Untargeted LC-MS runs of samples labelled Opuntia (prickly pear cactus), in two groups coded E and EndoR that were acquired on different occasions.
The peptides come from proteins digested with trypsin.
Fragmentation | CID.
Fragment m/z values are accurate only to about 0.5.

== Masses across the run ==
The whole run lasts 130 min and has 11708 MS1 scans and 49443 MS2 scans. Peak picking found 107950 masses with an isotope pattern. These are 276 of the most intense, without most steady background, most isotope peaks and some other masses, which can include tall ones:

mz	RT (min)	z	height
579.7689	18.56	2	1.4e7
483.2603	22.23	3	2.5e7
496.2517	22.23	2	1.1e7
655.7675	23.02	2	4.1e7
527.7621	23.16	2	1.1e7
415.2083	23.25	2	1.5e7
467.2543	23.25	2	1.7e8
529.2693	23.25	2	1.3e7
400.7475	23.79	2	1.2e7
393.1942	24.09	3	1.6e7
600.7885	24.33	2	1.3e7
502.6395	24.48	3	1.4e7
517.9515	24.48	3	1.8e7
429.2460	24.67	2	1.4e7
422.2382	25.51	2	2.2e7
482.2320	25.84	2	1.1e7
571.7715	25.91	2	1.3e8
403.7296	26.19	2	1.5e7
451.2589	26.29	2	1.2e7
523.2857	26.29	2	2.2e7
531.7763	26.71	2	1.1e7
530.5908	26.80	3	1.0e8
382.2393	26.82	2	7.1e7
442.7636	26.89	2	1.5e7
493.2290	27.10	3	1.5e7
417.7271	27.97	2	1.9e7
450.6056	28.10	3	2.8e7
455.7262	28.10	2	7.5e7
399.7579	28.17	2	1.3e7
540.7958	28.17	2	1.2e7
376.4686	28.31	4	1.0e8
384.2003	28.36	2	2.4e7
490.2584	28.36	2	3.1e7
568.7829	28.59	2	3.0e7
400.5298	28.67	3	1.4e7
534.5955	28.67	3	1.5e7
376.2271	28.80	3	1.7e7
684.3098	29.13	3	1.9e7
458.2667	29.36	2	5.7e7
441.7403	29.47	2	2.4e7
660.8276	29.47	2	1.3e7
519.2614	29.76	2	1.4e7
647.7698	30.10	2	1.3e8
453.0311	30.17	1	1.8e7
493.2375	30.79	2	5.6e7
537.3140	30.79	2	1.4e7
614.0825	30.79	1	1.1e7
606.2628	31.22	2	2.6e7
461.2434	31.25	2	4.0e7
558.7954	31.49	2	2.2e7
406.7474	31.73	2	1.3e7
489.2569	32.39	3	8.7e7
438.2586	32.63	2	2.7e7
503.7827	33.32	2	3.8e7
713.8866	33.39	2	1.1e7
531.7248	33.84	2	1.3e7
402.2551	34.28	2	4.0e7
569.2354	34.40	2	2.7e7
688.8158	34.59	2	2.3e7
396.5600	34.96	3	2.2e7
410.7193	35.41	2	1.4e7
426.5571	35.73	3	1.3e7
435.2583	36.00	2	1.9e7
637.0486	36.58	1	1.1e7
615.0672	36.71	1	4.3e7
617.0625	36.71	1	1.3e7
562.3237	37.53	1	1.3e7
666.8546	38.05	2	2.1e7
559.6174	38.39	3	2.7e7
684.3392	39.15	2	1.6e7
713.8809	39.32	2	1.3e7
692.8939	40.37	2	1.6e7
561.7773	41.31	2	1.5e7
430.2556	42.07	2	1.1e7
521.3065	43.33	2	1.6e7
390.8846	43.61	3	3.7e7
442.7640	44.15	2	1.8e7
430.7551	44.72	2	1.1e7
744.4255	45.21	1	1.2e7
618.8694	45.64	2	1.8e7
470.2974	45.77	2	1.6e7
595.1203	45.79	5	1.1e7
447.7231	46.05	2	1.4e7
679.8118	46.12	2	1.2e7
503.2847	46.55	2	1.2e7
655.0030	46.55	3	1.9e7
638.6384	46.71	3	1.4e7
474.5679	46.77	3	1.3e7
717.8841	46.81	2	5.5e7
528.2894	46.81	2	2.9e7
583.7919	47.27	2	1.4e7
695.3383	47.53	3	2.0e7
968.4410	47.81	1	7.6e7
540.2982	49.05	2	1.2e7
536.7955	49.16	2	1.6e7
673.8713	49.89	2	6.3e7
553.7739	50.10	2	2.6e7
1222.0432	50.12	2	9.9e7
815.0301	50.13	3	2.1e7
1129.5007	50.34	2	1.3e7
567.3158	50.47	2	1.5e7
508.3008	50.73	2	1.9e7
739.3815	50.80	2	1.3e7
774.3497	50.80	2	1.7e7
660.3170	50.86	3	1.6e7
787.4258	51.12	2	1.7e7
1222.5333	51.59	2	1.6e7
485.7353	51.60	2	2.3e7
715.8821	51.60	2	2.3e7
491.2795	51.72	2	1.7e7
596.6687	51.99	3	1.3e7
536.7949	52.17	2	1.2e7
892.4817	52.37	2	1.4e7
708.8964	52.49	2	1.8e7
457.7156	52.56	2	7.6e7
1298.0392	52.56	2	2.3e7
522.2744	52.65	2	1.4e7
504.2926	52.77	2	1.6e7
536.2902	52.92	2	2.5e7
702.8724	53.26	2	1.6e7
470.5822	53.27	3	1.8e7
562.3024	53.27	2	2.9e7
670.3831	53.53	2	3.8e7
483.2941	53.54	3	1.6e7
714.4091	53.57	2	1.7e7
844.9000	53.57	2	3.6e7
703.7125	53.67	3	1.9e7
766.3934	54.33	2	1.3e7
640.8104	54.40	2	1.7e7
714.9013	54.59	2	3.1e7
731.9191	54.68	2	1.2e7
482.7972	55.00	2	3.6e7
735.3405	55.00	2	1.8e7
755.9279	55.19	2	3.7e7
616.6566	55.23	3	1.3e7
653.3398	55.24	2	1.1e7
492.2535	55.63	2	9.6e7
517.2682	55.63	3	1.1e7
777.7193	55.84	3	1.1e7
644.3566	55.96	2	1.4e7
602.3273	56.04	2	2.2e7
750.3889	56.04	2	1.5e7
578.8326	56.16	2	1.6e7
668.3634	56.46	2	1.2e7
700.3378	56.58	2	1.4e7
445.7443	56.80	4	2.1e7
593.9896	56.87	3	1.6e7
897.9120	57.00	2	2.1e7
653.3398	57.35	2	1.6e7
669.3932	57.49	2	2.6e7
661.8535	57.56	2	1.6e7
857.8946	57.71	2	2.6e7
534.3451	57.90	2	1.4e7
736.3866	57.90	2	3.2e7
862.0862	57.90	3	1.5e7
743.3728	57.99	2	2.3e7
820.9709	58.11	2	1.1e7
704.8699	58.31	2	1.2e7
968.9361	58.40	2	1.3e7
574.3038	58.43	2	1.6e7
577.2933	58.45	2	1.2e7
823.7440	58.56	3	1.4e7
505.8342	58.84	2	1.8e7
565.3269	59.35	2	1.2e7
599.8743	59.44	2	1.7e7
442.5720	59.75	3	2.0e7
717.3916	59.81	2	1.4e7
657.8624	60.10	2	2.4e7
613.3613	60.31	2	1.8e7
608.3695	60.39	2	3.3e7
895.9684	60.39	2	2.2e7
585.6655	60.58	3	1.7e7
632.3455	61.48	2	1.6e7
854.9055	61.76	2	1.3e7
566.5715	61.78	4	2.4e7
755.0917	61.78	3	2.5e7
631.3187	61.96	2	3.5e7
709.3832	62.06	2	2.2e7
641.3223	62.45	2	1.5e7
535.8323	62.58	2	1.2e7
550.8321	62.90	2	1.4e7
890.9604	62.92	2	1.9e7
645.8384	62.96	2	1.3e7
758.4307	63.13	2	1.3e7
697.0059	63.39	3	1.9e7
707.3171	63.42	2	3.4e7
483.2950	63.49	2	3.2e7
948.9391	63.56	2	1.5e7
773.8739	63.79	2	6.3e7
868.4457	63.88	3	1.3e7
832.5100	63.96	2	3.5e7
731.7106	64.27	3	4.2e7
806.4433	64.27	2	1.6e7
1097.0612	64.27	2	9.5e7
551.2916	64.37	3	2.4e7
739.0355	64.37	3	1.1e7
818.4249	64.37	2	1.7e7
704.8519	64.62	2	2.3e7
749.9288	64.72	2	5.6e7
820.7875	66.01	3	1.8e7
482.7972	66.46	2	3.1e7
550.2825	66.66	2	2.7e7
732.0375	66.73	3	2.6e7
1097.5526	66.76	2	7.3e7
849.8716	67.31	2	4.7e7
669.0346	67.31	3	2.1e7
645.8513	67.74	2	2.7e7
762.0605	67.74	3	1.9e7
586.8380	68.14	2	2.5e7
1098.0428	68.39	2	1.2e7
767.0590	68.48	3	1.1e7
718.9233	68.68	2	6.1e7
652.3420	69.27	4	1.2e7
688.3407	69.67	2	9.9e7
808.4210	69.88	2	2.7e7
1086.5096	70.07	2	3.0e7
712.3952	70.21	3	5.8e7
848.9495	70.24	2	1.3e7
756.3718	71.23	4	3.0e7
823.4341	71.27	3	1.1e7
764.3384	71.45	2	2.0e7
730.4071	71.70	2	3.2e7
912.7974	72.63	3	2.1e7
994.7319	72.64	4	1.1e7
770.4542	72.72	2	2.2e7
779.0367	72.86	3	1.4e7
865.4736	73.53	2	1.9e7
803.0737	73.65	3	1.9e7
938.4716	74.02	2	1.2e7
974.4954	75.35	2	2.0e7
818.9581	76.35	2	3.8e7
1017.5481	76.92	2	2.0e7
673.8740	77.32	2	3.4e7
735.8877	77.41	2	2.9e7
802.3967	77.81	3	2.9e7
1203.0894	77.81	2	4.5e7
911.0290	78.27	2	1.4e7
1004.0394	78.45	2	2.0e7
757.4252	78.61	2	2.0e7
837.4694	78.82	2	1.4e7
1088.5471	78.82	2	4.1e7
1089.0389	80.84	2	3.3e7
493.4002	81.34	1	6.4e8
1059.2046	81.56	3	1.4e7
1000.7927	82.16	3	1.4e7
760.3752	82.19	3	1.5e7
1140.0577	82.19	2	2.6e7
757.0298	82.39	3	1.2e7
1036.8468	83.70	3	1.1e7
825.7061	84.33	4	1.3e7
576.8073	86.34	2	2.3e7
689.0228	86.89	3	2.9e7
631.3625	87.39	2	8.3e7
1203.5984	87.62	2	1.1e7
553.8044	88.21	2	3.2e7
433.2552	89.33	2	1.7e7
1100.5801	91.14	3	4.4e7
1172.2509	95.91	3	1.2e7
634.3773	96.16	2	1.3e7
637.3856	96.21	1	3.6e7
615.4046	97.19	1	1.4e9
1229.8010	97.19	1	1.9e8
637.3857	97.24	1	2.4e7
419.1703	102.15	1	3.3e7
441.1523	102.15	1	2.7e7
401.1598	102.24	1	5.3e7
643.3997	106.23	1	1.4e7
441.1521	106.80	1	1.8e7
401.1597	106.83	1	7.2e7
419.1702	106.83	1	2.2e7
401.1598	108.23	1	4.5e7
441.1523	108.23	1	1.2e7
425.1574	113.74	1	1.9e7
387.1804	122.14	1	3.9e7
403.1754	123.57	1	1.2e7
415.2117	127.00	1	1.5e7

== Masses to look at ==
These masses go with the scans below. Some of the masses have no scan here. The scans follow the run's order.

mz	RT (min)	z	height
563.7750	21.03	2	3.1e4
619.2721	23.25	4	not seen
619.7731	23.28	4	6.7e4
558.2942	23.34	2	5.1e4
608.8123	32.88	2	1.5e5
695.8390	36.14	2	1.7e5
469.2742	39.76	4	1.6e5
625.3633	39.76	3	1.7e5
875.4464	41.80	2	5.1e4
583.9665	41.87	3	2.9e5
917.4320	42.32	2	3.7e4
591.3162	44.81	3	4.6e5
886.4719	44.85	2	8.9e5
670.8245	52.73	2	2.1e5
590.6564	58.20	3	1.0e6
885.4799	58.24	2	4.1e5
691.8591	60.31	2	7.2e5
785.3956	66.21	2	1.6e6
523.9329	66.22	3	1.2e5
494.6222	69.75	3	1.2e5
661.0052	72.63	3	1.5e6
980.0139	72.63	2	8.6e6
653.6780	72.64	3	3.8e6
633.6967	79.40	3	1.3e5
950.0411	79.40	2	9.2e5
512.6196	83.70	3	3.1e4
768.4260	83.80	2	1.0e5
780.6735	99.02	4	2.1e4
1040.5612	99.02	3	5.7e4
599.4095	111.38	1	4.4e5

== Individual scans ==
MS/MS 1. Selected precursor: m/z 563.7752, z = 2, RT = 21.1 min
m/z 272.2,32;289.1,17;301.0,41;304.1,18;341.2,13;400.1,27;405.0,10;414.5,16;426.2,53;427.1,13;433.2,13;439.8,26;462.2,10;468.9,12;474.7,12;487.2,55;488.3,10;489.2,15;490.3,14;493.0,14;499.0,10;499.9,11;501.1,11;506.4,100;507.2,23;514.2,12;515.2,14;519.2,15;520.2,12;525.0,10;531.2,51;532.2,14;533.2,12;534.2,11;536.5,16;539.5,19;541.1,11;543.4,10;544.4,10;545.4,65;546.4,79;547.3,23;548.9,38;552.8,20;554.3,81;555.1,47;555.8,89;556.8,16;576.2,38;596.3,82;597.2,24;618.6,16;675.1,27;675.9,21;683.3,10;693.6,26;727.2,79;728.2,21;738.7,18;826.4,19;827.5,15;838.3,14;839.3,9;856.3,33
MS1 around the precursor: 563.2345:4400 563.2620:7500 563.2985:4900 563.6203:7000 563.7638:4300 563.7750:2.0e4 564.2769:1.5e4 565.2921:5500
Best candidate: DGQVMGIHNR
How sure: near certain
Interpreted peaks:
  289.1 y2
  426.2 y3
  596.3 y5
  727.2 y6
  826.4 y7
  506.4 y9²⁺
  301.0 b3
  400.1 b4
  531.2 b5
  838.3 b8
  514.2 b5-NH3
  427.1 y3 iso1
  532.2 b5 iso1
  597.2 y5 iso1
  728.2 y6 iso1
  839.3 b8 iso1

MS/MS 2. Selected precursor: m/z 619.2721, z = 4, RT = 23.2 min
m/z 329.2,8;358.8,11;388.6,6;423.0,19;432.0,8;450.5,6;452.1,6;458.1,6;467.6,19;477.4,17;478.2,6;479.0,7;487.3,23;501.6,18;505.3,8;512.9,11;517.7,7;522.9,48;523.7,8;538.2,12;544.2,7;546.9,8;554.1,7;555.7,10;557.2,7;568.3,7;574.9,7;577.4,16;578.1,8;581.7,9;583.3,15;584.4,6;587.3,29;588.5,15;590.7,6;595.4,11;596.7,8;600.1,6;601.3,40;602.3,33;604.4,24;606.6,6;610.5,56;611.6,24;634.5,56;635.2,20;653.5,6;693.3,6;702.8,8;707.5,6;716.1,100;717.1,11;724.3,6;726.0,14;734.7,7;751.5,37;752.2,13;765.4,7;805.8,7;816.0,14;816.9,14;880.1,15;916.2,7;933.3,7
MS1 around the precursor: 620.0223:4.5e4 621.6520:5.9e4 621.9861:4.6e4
Best candidate: KQMQAEQEAYNEDDEHPGAQR
How sure: near certain
Interpreted peaks:
  512.9 y9²⁺
  577.4 y10²⁺
  634.5 y11²⁺
  716.1 y12²⁺
  751.5 y13²⁺
  501.6 y13³⁺
  816.0 y14²⁺
  880.1 y15²⁺
  587.3 b5
  358.8 b6²⁺
  487.3 b8²⁺
  522.9 b9²⁺
  604.4 b10²⁺
  726.0 b12²⁺
  595.4 b10-H2O²⁺

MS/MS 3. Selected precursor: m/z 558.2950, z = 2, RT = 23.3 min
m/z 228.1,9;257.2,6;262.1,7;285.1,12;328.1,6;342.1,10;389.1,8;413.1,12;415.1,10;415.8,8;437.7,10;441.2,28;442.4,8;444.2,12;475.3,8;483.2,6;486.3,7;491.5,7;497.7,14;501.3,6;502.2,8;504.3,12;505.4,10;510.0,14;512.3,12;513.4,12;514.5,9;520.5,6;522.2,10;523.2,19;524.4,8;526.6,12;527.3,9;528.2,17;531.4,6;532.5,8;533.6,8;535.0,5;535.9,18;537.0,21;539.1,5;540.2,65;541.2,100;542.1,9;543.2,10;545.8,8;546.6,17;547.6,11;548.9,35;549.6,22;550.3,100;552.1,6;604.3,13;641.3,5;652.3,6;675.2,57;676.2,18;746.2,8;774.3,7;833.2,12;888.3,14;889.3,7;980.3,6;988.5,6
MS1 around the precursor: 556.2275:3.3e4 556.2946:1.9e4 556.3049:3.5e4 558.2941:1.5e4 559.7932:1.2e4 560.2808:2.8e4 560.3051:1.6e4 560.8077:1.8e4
Best candidate: INNVAENVSR
How sure: near certain
Interpreted peaks:
  262.1 y2
  475.3 y4
  604.3 y5
  675.2 y6
  774.3 y7
  888.3 y8
  228.1 b2
  342.1 b3
  441.2 b4
  512.3 b5
  641.3 b6
  413.1 a4
  548.9 parent-H2O²⁺
  550.3 parent-NH3²⁺
  442.4 b4 iso1
  676.2 y6 iso1
  889.3 y8 iso1

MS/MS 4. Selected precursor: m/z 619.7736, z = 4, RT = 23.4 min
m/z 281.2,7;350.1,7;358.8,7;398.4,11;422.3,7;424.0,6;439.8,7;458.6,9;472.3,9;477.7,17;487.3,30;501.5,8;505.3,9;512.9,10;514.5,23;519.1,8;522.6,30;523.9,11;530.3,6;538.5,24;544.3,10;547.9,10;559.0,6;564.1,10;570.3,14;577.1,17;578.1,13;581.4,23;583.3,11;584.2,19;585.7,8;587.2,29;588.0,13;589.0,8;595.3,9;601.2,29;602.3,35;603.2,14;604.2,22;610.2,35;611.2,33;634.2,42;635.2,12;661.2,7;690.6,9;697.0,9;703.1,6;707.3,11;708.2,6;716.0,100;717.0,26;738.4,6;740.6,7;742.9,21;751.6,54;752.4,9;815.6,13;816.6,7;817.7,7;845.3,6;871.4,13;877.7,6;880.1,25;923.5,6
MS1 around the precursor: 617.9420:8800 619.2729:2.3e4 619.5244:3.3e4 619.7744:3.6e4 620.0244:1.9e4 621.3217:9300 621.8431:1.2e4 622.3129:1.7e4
Best candidate: KQMQAEQEAYNEDDEHPGAQR isolated at M+2
How sure: very likely
Interpreted peaks:
  512.9 y9²⁺
  577.1 y10²⁺
  634.2 y11²⁺
  716.0 y12²⁺
  751.6 y13²⁺
  880.1 y15²⁺
  358.8 b6²⁺
  487.3 b8²⁺
  604.2 b10²⁺
  661.2 b11²⁺
  570.3 b5-NH3
  587.2 b5 or y15³⁺

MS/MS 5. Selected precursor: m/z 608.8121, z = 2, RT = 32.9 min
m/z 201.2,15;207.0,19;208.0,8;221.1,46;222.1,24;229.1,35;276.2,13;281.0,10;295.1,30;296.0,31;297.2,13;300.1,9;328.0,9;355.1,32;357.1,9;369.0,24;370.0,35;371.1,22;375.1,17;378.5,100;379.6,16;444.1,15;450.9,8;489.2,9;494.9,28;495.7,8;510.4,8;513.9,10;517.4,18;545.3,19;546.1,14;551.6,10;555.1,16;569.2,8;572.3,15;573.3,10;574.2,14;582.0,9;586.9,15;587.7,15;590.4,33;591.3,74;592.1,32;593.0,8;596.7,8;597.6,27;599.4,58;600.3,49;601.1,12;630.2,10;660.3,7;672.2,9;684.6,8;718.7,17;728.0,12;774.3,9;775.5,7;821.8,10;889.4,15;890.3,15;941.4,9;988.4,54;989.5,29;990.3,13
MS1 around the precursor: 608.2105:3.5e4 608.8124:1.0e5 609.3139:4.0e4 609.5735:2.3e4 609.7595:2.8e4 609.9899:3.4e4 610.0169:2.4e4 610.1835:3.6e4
Best candidate: VEVDNDGLVTR
How sure: near certain
Interpreted peaks:
  276.2 y2
  375.1 y3
  545.3 y5
  660.3 y6
  774.3 y7
  889.4 y8
  988.4 y9
  494.9 y9²⁺
  229.1 b2
  328.0 b3
  672.2 b6
  941.4 b9
  357.1 y3-H2O
  201.2 a2
  300.1 a3
  599.4 parent-H2O²⁺
  989.5 y9 iso1

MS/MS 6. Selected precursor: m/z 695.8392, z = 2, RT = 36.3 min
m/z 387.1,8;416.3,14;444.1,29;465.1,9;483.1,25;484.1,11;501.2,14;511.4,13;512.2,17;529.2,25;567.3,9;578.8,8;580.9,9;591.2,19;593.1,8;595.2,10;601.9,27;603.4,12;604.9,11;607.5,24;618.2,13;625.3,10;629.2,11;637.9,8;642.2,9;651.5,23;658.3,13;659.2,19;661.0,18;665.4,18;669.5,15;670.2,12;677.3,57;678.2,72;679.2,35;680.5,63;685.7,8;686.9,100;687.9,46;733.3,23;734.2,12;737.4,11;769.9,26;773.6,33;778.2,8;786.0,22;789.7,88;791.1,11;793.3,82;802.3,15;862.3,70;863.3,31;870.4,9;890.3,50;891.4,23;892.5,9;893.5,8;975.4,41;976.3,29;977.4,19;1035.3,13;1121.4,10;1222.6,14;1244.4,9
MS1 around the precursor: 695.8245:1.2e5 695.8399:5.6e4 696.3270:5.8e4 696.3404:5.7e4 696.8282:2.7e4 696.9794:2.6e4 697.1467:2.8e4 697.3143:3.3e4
Best candidate: STNLLEDDQVEK
How sure: near certain
Interpreted peaks:
  618.2 y5
  733.3 y6
  862.3 y7
  975.4 y8
  601.9 y10²⁺
  416.3 b4
  529.2 b5
  658.3 b6
  1244.4 b11
  512.2 b5-NH3
  870.4 b8-H2O
  501.2 a5
  686.9 parent-H2O²⁺
  734.2 y6 iso1
  863.3 y7 iso1
  976.3 y8 iso1

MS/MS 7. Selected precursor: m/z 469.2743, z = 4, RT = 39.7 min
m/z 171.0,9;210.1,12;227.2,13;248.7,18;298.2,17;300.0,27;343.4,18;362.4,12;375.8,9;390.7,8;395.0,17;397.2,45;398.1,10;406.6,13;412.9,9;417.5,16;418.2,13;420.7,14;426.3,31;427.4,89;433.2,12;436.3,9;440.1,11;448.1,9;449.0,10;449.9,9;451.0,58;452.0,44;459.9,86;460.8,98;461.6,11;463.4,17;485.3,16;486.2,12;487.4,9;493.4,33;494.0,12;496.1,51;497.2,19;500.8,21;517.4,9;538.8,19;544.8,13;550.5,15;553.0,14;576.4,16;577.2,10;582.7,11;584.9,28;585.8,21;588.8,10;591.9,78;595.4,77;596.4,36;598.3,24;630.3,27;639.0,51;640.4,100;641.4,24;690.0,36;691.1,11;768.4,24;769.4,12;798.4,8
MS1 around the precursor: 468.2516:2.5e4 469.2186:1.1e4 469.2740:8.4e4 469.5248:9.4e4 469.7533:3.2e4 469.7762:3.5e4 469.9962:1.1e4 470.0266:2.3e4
Best candidate: NKIEISIKPGAQVVYSK
How sure: near certain
Interpreted peaks:
  397.2 y3
  496.1 y4
  426.3 y8²⁺
  639.0 y12²⁺
  485.3 b4
  598.3 b5
  343.4 b6²⁺
  798.4 b7
  576.4 b11²⁺
  640.4 b12²⁺
  427.4 b12³⁺
  690.0 b13²⁺
  493.4 b14³⁺
  595.4 y5 or y11²⁺
  398.1 y3 iso1
  497.2 y4 iso1

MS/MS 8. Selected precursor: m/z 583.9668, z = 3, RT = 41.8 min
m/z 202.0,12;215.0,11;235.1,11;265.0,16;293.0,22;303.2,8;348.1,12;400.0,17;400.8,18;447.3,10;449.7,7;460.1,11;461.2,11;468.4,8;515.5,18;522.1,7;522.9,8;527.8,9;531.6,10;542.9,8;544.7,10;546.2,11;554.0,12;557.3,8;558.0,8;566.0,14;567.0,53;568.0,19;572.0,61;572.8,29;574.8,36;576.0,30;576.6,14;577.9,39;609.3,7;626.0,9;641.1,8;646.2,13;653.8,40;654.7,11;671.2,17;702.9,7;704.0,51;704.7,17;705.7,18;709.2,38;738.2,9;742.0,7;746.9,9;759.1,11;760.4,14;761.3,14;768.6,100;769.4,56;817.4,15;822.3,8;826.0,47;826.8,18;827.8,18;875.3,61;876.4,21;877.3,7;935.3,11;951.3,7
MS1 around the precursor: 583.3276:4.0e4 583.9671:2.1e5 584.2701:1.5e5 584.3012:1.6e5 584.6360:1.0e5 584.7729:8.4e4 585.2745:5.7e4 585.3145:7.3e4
Best candidate: VDETYIMVKPDGVQR
How sure: near certain
Interpreted peaks:
  303.2 y2
  671.2 y6
  449.7 y8²⁺
  515.5 y9²⁺
  572.0 y10²⁺
  653.8 y11²⁺
  704.0 y12²⁺
  768.6 y13²⁺
  826.0 y14²⁺
  215.0 b2
  951.3 b8
  646.2 b11²⁺
  557.3 y5-NH3
  577.9 parent-H2O³⁺

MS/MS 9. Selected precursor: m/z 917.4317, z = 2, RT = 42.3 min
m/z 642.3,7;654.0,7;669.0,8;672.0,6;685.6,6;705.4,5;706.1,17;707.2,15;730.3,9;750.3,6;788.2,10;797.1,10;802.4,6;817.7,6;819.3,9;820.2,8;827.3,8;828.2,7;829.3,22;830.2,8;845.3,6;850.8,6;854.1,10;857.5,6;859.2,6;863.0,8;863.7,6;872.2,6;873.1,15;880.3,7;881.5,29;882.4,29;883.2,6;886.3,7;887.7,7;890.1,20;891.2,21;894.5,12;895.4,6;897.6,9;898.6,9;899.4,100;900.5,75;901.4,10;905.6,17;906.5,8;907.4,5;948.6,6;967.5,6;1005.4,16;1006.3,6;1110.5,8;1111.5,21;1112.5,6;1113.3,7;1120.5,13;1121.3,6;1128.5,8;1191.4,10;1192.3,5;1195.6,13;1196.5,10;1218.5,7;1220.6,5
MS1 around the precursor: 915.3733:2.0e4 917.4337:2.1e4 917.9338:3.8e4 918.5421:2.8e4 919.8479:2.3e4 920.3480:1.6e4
Best candidate: LQQC[Carbamidomethyl]LADGELSEEDVK
How sure: very likely
Interpreted peaks:
  819.3 y7
  1005.4 y9
  1120.5 y10
  1191.4 y11
  797.1 y14²⁺
  829.3 b7
  886.3 b8
  1128.5 b10
  802.4 y7-NH3
  1110.5 b10-H2O
  830.2 b7 iso1
  1006.3 y9 iso1
  1121.3 y10 iso1
  1192.3 y11 iso1

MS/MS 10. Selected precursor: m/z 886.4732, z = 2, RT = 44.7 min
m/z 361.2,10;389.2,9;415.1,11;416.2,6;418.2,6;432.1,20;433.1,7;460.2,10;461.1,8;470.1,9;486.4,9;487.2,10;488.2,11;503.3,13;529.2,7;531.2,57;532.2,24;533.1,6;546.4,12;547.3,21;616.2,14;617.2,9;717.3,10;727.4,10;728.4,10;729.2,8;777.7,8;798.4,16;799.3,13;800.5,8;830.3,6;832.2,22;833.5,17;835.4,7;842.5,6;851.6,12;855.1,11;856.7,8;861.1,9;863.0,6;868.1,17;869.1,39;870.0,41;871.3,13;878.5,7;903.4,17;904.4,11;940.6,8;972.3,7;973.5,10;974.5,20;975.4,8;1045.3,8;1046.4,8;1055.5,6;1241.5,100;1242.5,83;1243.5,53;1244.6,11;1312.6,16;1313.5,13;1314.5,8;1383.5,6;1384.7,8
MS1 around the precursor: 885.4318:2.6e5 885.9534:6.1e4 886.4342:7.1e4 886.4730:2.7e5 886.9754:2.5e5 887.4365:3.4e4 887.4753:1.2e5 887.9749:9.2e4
Best candidate: FAVAAAPVAAADTGAGAAAAK
How sure: near certain
Interpreted peaks:
  488.2 y6
  616.2 y8
  717.3 y9
  832.2 y10
  903.4 y11
  974.5 y12
  1045.3 y13
  1241.5 y15
  1312.6 y16
  1383.5 y17
  389.2 b4
  460.2 b5
  531.2 b6
  727.4 b8
  798.4 b9
  940.6 b11
  1055.5 b12
  470.1 y6-H2O
  361.2 a4
  432.1 a5
  503.3 a6
  1384.7 a17
  532.2 b6 iso1
  904.4 y11 iso1
  975.4 y12 iso1
  1242.5 y15 iso1
  1313.5 y16 iso1

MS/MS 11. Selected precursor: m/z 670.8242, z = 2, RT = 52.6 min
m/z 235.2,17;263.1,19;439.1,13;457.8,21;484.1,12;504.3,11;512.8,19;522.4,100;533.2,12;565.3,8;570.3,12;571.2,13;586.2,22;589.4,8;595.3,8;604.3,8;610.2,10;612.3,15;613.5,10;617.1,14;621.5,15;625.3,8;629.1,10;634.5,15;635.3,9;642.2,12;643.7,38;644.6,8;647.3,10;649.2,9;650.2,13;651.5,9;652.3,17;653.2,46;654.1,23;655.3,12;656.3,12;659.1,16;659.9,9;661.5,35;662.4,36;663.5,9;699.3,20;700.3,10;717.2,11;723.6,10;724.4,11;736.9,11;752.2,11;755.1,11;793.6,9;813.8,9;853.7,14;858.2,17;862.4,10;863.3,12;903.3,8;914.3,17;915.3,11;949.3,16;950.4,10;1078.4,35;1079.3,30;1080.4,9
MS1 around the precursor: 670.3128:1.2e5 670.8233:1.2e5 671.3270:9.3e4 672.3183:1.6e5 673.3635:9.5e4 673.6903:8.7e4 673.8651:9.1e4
Best candidate: VYESYLFYEK
How sure: near certain
Interpreted peaks:
  439.1 y3
  586.2 y4
  699.3 y5
  862.4 y6
  949.3 y7
  1078.4 y8
  263.1 b2
  642.2 b5
  235.2 a2
  661.5 parent-H2O²⁺
  700.3 y5 iso1
  950.4 y7 iso1
  1079.3 y8 iso1

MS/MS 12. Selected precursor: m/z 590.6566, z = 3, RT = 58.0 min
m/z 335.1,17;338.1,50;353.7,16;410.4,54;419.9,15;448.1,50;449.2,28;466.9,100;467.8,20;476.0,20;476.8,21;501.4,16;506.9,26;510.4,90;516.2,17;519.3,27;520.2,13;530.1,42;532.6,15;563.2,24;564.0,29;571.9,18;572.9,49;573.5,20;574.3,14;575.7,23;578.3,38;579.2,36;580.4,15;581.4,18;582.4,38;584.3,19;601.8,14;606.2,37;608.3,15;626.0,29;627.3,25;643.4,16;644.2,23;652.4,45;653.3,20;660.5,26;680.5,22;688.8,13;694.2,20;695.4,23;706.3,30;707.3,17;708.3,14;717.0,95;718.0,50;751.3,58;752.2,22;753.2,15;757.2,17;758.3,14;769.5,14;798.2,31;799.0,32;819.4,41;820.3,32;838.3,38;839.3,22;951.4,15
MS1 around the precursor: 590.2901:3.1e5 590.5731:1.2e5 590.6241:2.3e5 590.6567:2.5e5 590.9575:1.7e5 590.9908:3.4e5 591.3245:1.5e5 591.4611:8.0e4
Best candidate: HIENVLILSGDQLYR
How sure: near certain
Interpreted peaks:
  338.1 y2
  579.2 y4
  694.2 y5
  751.3 y6
  838.3 y7
  419.9 y7²⁺
  951.4 y8
  532.6 y9²⁺
  706.3 b6
  353.7 b6²⁺
  819.4 b7
  410.4 b7²⁺
  466.9 b8²⁺
  510.4 b9²⁺
  660.5 b12²⁺
  717.0 b13²⁺
  798.2 b14²⁺
  476.0 y8²⁺ or b4-H2O
  580.4 y4 iso1
  707.3 b6 iso1
  752.2 y6 iso1
  839.3 y7 iso1

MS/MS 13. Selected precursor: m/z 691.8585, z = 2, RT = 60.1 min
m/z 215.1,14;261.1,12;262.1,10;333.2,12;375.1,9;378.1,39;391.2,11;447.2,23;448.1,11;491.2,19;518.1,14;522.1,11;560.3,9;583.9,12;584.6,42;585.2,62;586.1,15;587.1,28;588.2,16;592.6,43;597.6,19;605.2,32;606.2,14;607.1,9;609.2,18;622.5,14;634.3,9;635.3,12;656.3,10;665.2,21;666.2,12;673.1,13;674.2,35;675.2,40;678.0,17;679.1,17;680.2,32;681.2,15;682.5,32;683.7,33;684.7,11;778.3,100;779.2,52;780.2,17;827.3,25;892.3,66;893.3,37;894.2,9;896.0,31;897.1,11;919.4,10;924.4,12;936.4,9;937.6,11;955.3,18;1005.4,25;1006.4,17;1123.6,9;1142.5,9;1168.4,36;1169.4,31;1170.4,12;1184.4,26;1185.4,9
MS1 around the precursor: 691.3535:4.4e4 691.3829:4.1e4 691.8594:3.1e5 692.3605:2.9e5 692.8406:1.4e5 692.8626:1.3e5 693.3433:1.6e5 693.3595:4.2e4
Best candidate: TLYLNPYAWNK
How sure: near certain
Interpreted peaks:
  261.1 y2
  447.2 y3
  518.1 y4
  778.3 y6
  892.3 y7
  1005.4 y8
  1168.4 y9
  585.2 y9²⁺
  215.1 b2
  378.1 b3
  491.2 b4
  605.2 b5
  936.4 b8
  919.4 b8-NH3
  682.5 parent-H2O²⁺
  606.2 b5 iso1
  779.2 y6 iso1
  893.3 y7 iso1
  1006.4 y8 iso1
  1169.4 y9 iso1

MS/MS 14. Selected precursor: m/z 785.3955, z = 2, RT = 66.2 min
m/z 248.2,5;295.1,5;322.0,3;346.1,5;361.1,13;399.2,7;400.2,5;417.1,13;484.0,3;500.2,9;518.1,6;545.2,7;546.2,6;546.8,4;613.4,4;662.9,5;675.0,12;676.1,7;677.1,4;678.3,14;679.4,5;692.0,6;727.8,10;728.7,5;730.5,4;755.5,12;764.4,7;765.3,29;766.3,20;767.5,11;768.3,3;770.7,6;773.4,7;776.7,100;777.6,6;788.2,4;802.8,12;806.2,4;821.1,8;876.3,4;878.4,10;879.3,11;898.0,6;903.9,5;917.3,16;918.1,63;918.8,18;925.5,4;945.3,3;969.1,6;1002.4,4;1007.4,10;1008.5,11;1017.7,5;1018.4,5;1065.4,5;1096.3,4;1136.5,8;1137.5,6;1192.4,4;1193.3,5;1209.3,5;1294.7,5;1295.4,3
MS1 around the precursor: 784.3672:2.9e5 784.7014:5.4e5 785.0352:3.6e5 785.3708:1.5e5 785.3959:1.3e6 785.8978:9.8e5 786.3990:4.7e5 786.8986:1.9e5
Best candidate: QFSAEEISSMVLTK
How sure: near certain
Interpreted peaks:
  361.1 y3
  678.3 y6
  765.3 y7
  878.4 y8
  1007.4 y9
  1136.5 y10
  1294.7 y12
  346.1 b3-NH3
  417.1 b4-NH3
  545.2 b5-H2O
  675.0 b6-NH3
  788.2 b7-NH3
  1192.4 b11-NH3
  776.7 parent-H2O²⁺
  679.4 y6 iso1
  1137.5 y10 iso1

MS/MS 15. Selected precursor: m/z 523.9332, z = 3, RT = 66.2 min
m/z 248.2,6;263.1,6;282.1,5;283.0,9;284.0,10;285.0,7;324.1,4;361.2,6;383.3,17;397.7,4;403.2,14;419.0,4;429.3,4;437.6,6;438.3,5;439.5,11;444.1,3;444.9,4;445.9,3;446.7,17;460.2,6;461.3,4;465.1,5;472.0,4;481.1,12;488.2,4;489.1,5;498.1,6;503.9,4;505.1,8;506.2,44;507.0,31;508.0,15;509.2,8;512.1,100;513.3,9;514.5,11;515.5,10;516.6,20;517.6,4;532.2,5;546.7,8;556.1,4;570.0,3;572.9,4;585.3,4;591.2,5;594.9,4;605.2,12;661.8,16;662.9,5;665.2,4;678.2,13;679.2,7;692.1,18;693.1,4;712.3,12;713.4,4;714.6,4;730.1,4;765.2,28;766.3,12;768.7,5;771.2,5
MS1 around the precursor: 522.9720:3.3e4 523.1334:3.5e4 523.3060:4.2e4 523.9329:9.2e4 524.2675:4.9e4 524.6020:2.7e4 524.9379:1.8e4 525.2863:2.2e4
The same neutral mass as scan 14, in a different charge state and at about the same time. Recurring here: scan 14's y3, y6 and y7.
Best candidate: QFSAEEISSMVLTK
How sure: near certain
Interpreted peaks:
  361.2 y3
  460.2 y4
  591.2 y5
  678.2 y6
  765.2 y7
  383.3 y7²⁺
  439.5 y8²⁺
  692.1 b6
  403.2 b7²⁺
  446.7 b8²⁺
  605.2 b11²⁺
  661.8 b12²⁺
  481.1 b9-H2O²⁺
  712.3 b13²⁺ or y13-H2O²⁺
  679.2 y6 iso1
  693.1 b6 iso1
  766.3 y7 iso1

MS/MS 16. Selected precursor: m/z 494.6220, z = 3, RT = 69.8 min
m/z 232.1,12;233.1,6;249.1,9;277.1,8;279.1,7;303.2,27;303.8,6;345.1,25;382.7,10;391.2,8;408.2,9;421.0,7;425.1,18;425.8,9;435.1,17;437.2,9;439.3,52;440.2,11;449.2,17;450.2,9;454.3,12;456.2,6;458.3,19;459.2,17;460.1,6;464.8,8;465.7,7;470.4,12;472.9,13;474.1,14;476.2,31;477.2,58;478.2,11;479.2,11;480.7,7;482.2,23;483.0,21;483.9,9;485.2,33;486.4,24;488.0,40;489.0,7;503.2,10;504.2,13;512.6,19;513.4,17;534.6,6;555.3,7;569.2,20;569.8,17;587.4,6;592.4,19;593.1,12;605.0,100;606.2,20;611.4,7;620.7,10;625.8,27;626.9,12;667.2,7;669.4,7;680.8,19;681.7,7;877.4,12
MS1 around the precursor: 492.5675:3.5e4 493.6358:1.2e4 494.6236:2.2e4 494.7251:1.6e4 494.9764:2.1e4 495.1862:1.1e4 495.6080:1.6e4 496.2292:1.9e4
Best candidate: YKVFEPIFLLGR
How sure: near certain
Interpreted peaks:
  232.1 y2
  345.1 y3
  458.3 y4
  605.0 y5
  408.2 y7²⁺
  472.9 y8²⁺
  391.2 b3
  667.2 b5
  382.7 b6²⁺
  877.4 b7
  439.3 b7²⁺
  512.6 b8²⁺
  569.2 b9²⁺
  625.8 b10²⁺

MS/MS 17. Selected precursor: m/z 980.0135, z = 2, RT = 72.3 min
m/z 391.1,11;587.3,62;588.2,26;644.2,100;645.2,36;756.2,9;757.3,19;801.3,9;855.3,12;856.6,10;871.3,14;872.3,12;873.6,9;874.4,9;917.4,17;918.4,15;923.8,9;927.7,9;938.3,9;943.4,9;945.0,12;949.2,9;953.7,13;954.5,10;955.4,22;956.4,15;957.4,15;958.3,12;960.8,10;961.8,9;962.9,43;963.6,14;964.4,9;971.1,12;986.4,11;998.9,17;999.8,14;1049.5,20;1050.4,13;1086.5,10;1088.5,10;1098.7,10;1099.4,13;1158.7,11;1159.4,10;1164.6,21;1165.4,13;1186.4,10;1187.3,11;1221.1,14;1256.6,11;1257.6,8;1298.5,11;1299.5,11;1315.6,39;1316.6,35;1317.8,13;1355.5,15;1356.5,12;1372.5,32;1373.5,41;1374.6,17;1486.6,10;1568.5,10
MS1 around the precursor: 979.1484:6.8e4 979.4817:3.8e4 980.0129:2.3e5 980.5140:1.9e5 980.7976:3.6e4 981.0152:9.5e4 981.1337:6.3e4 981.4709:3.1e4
Best candidate: IFNVLGETVDNLGPVDTR
How sure: near certain
Interpreted peaks:
  391.1 y3
  757.3 y7
  871.3 y8
  986.4 y9
  1186.4 y11
  1315.6 y12
  1372.5 y13
  874.4 b8
  1088.5 b10
  756.2 b7-NH3
  955.4 b9-H2O
  587.3 y5 or b5
  644.2 y6 or b6
  1298.5 b12-NH3 or y12-NH3
  1355.5 b13-NH3 or y13-NH3
  971.1 parent-H2O²⁺
  1316.6 y12 iso1

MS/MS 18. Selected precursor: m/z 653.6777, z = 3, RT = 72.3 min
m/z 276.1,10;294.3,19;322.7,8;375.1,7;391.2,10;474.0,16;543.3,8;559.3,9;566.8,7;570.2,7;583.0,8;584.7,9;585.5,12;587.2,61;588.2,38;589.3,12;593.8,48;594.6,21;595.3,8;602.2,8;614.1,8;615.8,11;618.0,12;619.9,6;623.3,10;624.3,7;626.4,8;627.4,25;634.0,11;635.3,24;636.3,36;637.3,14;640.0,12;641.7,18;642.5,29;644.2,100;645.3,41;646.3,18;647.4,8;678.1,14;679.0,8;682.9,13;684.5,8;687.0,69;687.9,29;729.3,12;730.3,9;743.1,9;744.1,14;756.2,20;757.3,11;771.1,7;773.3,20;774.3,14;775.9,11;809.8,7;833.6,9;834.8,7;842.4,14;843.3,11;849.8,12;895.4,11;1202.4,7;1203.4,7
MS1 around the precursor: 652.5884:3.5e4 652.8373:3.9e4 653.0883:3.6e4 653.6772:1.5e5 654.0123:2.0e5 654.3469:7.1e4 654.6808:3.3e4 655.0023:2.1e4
Best candidate: IFNVLGETVDNLGPVDTR
How sure: near certain
Interpreted peaks:
  276.1 y2
  391.2 y3
  543.3 y10²⁺
  593.8 y11²⁺
  849.8 y16²⁺
  375.1 b3
  773.3 b7
  1202.4 b11
  602.2 b11²⁺
  842.4 b16²⁺
  584.7 y11-H2O²⁺
  756.2 b7-NH3
  775.9 b15-H2O²⁺
  559.3 a5
  294.3 y5²⁺ or b5²⁺
  322.7 y6²⁺ or b6²⁺
  587.2 y5 or b5
  644.2 y6 or b6
  687.0 y13²⁺ or b13²⁺
  1203.4 b11 iso1

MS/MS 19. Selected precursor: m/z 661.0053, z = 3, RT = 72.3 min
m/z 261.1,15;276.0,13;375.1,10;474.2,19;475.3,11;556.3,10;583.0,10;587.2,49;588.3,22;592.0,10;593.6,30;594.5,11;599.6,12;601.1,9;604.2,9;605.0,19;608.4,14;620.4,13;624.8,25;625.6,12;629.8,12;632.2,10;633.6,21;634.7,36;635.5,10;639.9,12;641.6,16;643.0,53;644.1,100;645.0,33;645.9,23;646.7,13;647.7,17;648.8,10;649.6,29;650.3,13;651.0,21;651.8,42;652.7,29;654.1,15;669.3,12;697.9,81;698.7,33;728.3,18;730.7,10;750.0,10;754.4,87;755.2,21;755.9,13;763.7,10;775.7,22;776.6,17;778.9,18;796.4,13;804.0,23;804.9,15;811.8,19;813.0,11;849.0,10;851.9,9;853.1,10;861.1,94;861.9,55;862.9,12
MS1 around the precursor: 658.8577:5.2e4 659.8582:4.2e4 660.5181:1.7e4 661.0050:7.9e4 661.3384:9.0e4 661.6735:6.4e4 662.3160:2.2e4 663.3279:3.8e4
Best candidate: IFNVLGETVDNLGPVDTR, carrying a sodium ion in place of a proton (+21.982 Da) at an undetermined site
How sure: toss-up
Interpreted peaks:
  276.0 y2
  644.1 y6
  593.6 y11²⁺
  754.4 y14²⁺
  804.0 y15²⁺
  861.1 y16²⁺
  261.1 b2
  375.1 b3
  474.2 b4
  587.2 y5 or b5
  669.3 y12²⁺ or b12²⁺
  697.9 y13²⁺ or b13²⁺
  645.0 y6 iso1

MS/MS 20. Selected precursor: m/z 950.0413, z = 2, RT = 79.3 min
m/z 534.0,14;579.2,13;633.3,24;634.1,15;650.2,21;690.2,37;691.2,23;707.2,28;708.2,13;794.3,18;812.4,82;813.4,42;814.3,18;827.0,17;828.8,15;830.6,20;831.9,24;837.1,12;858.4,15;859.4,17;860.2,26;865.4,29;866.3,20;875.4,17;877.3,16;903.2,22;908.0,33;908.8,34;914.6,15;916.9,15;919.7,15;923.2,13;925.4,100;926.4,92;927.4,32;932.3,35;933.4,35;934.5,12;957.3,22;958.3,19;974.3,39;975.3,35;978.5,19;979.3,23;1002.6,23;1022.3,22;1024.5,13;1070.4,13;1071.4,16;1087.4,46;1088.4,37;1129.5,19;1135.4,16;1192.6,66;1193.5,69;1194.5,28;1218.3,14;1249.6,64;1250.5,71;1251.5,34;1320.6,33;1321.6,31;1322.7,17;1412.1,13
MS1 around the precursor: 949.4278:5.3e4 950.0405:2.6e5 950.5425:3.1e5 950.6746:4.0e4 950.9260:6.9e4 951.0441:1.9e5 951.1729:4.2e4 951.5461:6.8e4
Best candidate: VFNFAAGPAVLPENVLLK
How sure: very likely
Interpreted peaks:
  812.4 y7
  925.4 y8
  1024.5 y9
  1192.6 y11
  1249.6 y12
  1320.6 y13
  827.0 y16²⁺
  579.2 b5
  650.2 b6
  707.2 b7
  875.4 b9
  974.3 b10
  1087.4 b11
  794.3 y7-H2O
  690.2 b7-NH3
  957.3 b10-NH3
  1070.4 b11-NH3
  708.2 b7 iso1
  813.4 y7 iso1
  1088.4 b11 iso1
  1321.6 y13 iso1

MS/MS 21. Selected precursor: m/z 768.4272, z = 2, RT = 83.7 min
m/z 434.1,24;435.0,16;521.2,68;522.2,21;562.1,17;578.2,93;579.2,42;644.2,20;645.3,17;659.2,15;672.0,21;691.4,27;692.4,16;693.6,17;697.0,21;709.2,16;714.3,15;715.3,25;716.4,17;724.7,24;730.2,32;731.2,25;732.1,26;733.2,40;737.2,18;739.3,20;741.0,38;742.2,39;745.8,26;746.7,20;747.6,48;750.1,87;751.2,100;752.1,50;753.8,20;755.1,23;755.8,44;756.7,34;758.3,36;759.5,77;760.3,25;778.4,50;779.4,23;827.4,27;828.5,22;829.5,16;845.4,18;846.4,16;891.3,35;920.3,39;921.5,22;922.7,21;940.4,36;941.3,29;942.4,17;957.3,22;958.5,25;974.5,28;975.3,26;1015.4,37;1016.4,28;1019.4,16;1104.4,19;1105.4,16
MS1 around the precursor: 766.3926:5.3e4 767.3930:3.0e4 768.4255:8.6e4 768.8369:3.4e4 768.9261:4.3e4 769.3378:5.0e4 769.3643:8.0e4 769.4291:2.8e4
Best candidate: EFLAALLSLGSSATR
How sure: very likely
Interpreted peaks:
  434.1 y4
  521.2 y5
  578.2 y6
  691.4 y7
  778.4 y8
  891.3 y9
  645.3 b6
  758.3 b7
  845.4 b8
  958.5 b9
  1015.4 b10
  827.4 b8-H2O
  759.5 parent-H2O²⁺
  522.2 y5 iso1
  579.2 y6 iso1
  692.4 y7 iso1
  779.4 y8 iso1
  1016.4 b10 iso1

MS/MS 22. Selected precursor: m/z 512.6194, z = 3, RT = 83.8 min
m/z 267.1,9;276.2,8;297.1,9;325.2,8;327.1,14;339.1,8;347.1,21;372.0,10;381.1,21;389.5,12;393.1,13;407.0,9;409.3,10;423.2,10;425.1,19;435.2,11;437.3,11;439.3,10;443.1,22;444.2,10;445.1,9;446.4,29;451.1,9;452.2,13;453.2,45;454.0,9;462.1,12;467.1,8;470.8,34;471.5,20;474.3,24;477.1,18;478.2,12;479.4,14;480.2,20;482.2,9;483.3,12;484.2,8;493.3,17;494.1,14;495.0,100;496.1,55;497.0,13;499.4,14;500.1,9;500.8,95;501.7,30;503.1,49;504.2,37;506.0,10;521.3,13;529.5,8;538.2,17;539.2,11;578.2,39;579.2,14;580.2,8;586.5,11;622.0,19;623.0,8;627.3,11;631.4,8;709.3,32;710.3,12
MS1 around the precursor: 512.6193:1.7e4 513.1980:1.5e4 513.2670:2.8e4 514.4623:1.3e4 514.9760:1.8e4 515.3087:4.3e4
Best candidate: EFLAALLSLGSSATR
How sure: near certain
Interpreted peaks:
  276.2 y2
  347.1 y3
  521.3 y5
  578.2 y6
  446.4 y9²⁺
  503.1 y10²⁺
  529.5 y11-H2O²⁺
  470.8 b9-H2O²⁺
  579.2 y6 iso1

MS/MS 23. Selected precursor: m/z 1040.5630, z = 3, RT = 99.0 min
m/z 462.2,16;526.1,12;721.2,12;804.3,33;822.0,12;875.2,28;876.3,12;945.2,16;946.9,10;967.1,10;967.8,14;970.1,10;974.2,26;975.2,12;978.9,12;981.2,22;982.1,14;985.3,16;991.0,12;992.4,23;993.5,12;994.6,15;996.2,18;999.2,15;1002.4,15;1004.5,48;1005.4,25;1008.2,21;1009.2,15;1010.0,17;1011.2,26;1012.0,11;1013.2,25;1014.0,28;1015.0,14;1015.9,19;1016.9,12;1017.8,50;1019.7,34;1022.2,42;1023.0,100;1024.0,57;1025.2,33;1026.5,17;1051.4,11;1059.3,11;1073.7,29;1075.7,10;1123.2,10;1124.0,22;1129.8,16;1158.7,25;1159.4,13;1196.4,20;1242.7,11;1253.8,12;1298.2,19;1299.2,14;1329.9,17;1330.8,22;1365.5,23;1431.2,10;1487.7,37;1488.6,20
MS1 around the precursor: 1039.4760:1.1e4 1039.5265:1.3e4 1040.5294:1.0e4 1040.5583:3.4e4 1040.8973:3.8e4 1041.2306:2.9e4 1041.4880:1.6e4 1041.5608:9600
Best candidate: AGVAGAVPIPSDEEGKEAVIAALVANVEAMIK
How sure: very likely
Interpreted peaks:
  462.2 y4
  804.3 y7
  875.2 y8
  721.2 y14²⁺
  978.9 y19²⁺
  526.1 b7
  1073.7 b23²⁺
  1123.2 b24²⁺
  1329.9 b28²⁺
  1365.5 b29²⁺
  1487.7 b31²⁺
  1158.7 b25²⁺ or y11
  876.3 y8 iso1

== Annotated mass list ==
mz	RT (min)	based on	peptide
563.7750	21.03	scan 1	DGQVMGIHNR
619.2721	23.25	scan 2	KQMQAEQEAYNEDDEHPGAQR
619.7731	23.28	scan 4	KQMQAEQEAYNEDDEHPGAQR isolated at M+2
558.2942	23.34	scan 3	INNVAENVSR
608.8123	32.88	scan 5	VEVDNDGLVTR
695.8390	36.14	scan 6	STNLLEDDQVEK
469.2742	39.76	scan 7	NKIEISIKPGAQVVYSK
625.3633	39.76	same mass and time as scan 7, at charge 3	NKIEISIKPGAQVVYSK
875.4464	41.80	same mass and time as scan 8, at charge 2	VDETYIMVKPDGVQR
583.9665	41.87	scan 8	VDETYIMVKPDGVQR
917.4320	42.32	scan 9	LQQC[Carbamidomethyl]LADGELSEEDVK
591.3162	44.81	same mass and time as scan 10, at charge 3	FAVAAAPVAAADTGAGAAAAK
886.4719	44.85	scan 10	FAVAAAPVAAADTGAGAAAAK
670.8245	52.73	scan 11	VYESYLFYEK
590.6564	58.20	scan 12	HIENVLILSGDQLYR
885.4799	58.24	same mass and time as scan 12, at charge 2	HIENVLILSGDQLYR
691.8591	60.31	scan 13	TLYLNPYAWNK
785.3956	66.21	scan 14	QFSAEEISSMVLTK
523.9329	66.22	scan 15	QFSAEEISSMVLTK
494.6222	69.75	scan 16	YKVFEPIFLLGR
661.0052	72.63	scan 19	IFNVLGETVDNLGPVDTR with a sodium ion in place of a proton (+21.982 Da) (unlocalised) (only a guess)
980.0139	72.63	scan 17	IFNVLGETVDNLGPVDTR
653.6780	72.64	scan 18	IFNVLGETVDNLGPVDTR
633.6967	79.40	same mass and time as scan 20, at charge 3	VFNFAAGPAVLPENVLLK
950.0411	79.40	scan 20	VFNFAAGPAVLPENVLLK
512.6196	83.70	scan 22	EFLAALLSLGSSATR
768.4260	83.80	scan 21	EFLAALLSLGSSATR
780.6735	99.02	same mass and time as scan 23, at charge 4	AGVAGAVPIPSDEEGKEAVIAALVANVEAMIK
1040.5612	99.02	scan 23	AGVAGAVPIPSDEEGKEAVIAALVANVEAMIK
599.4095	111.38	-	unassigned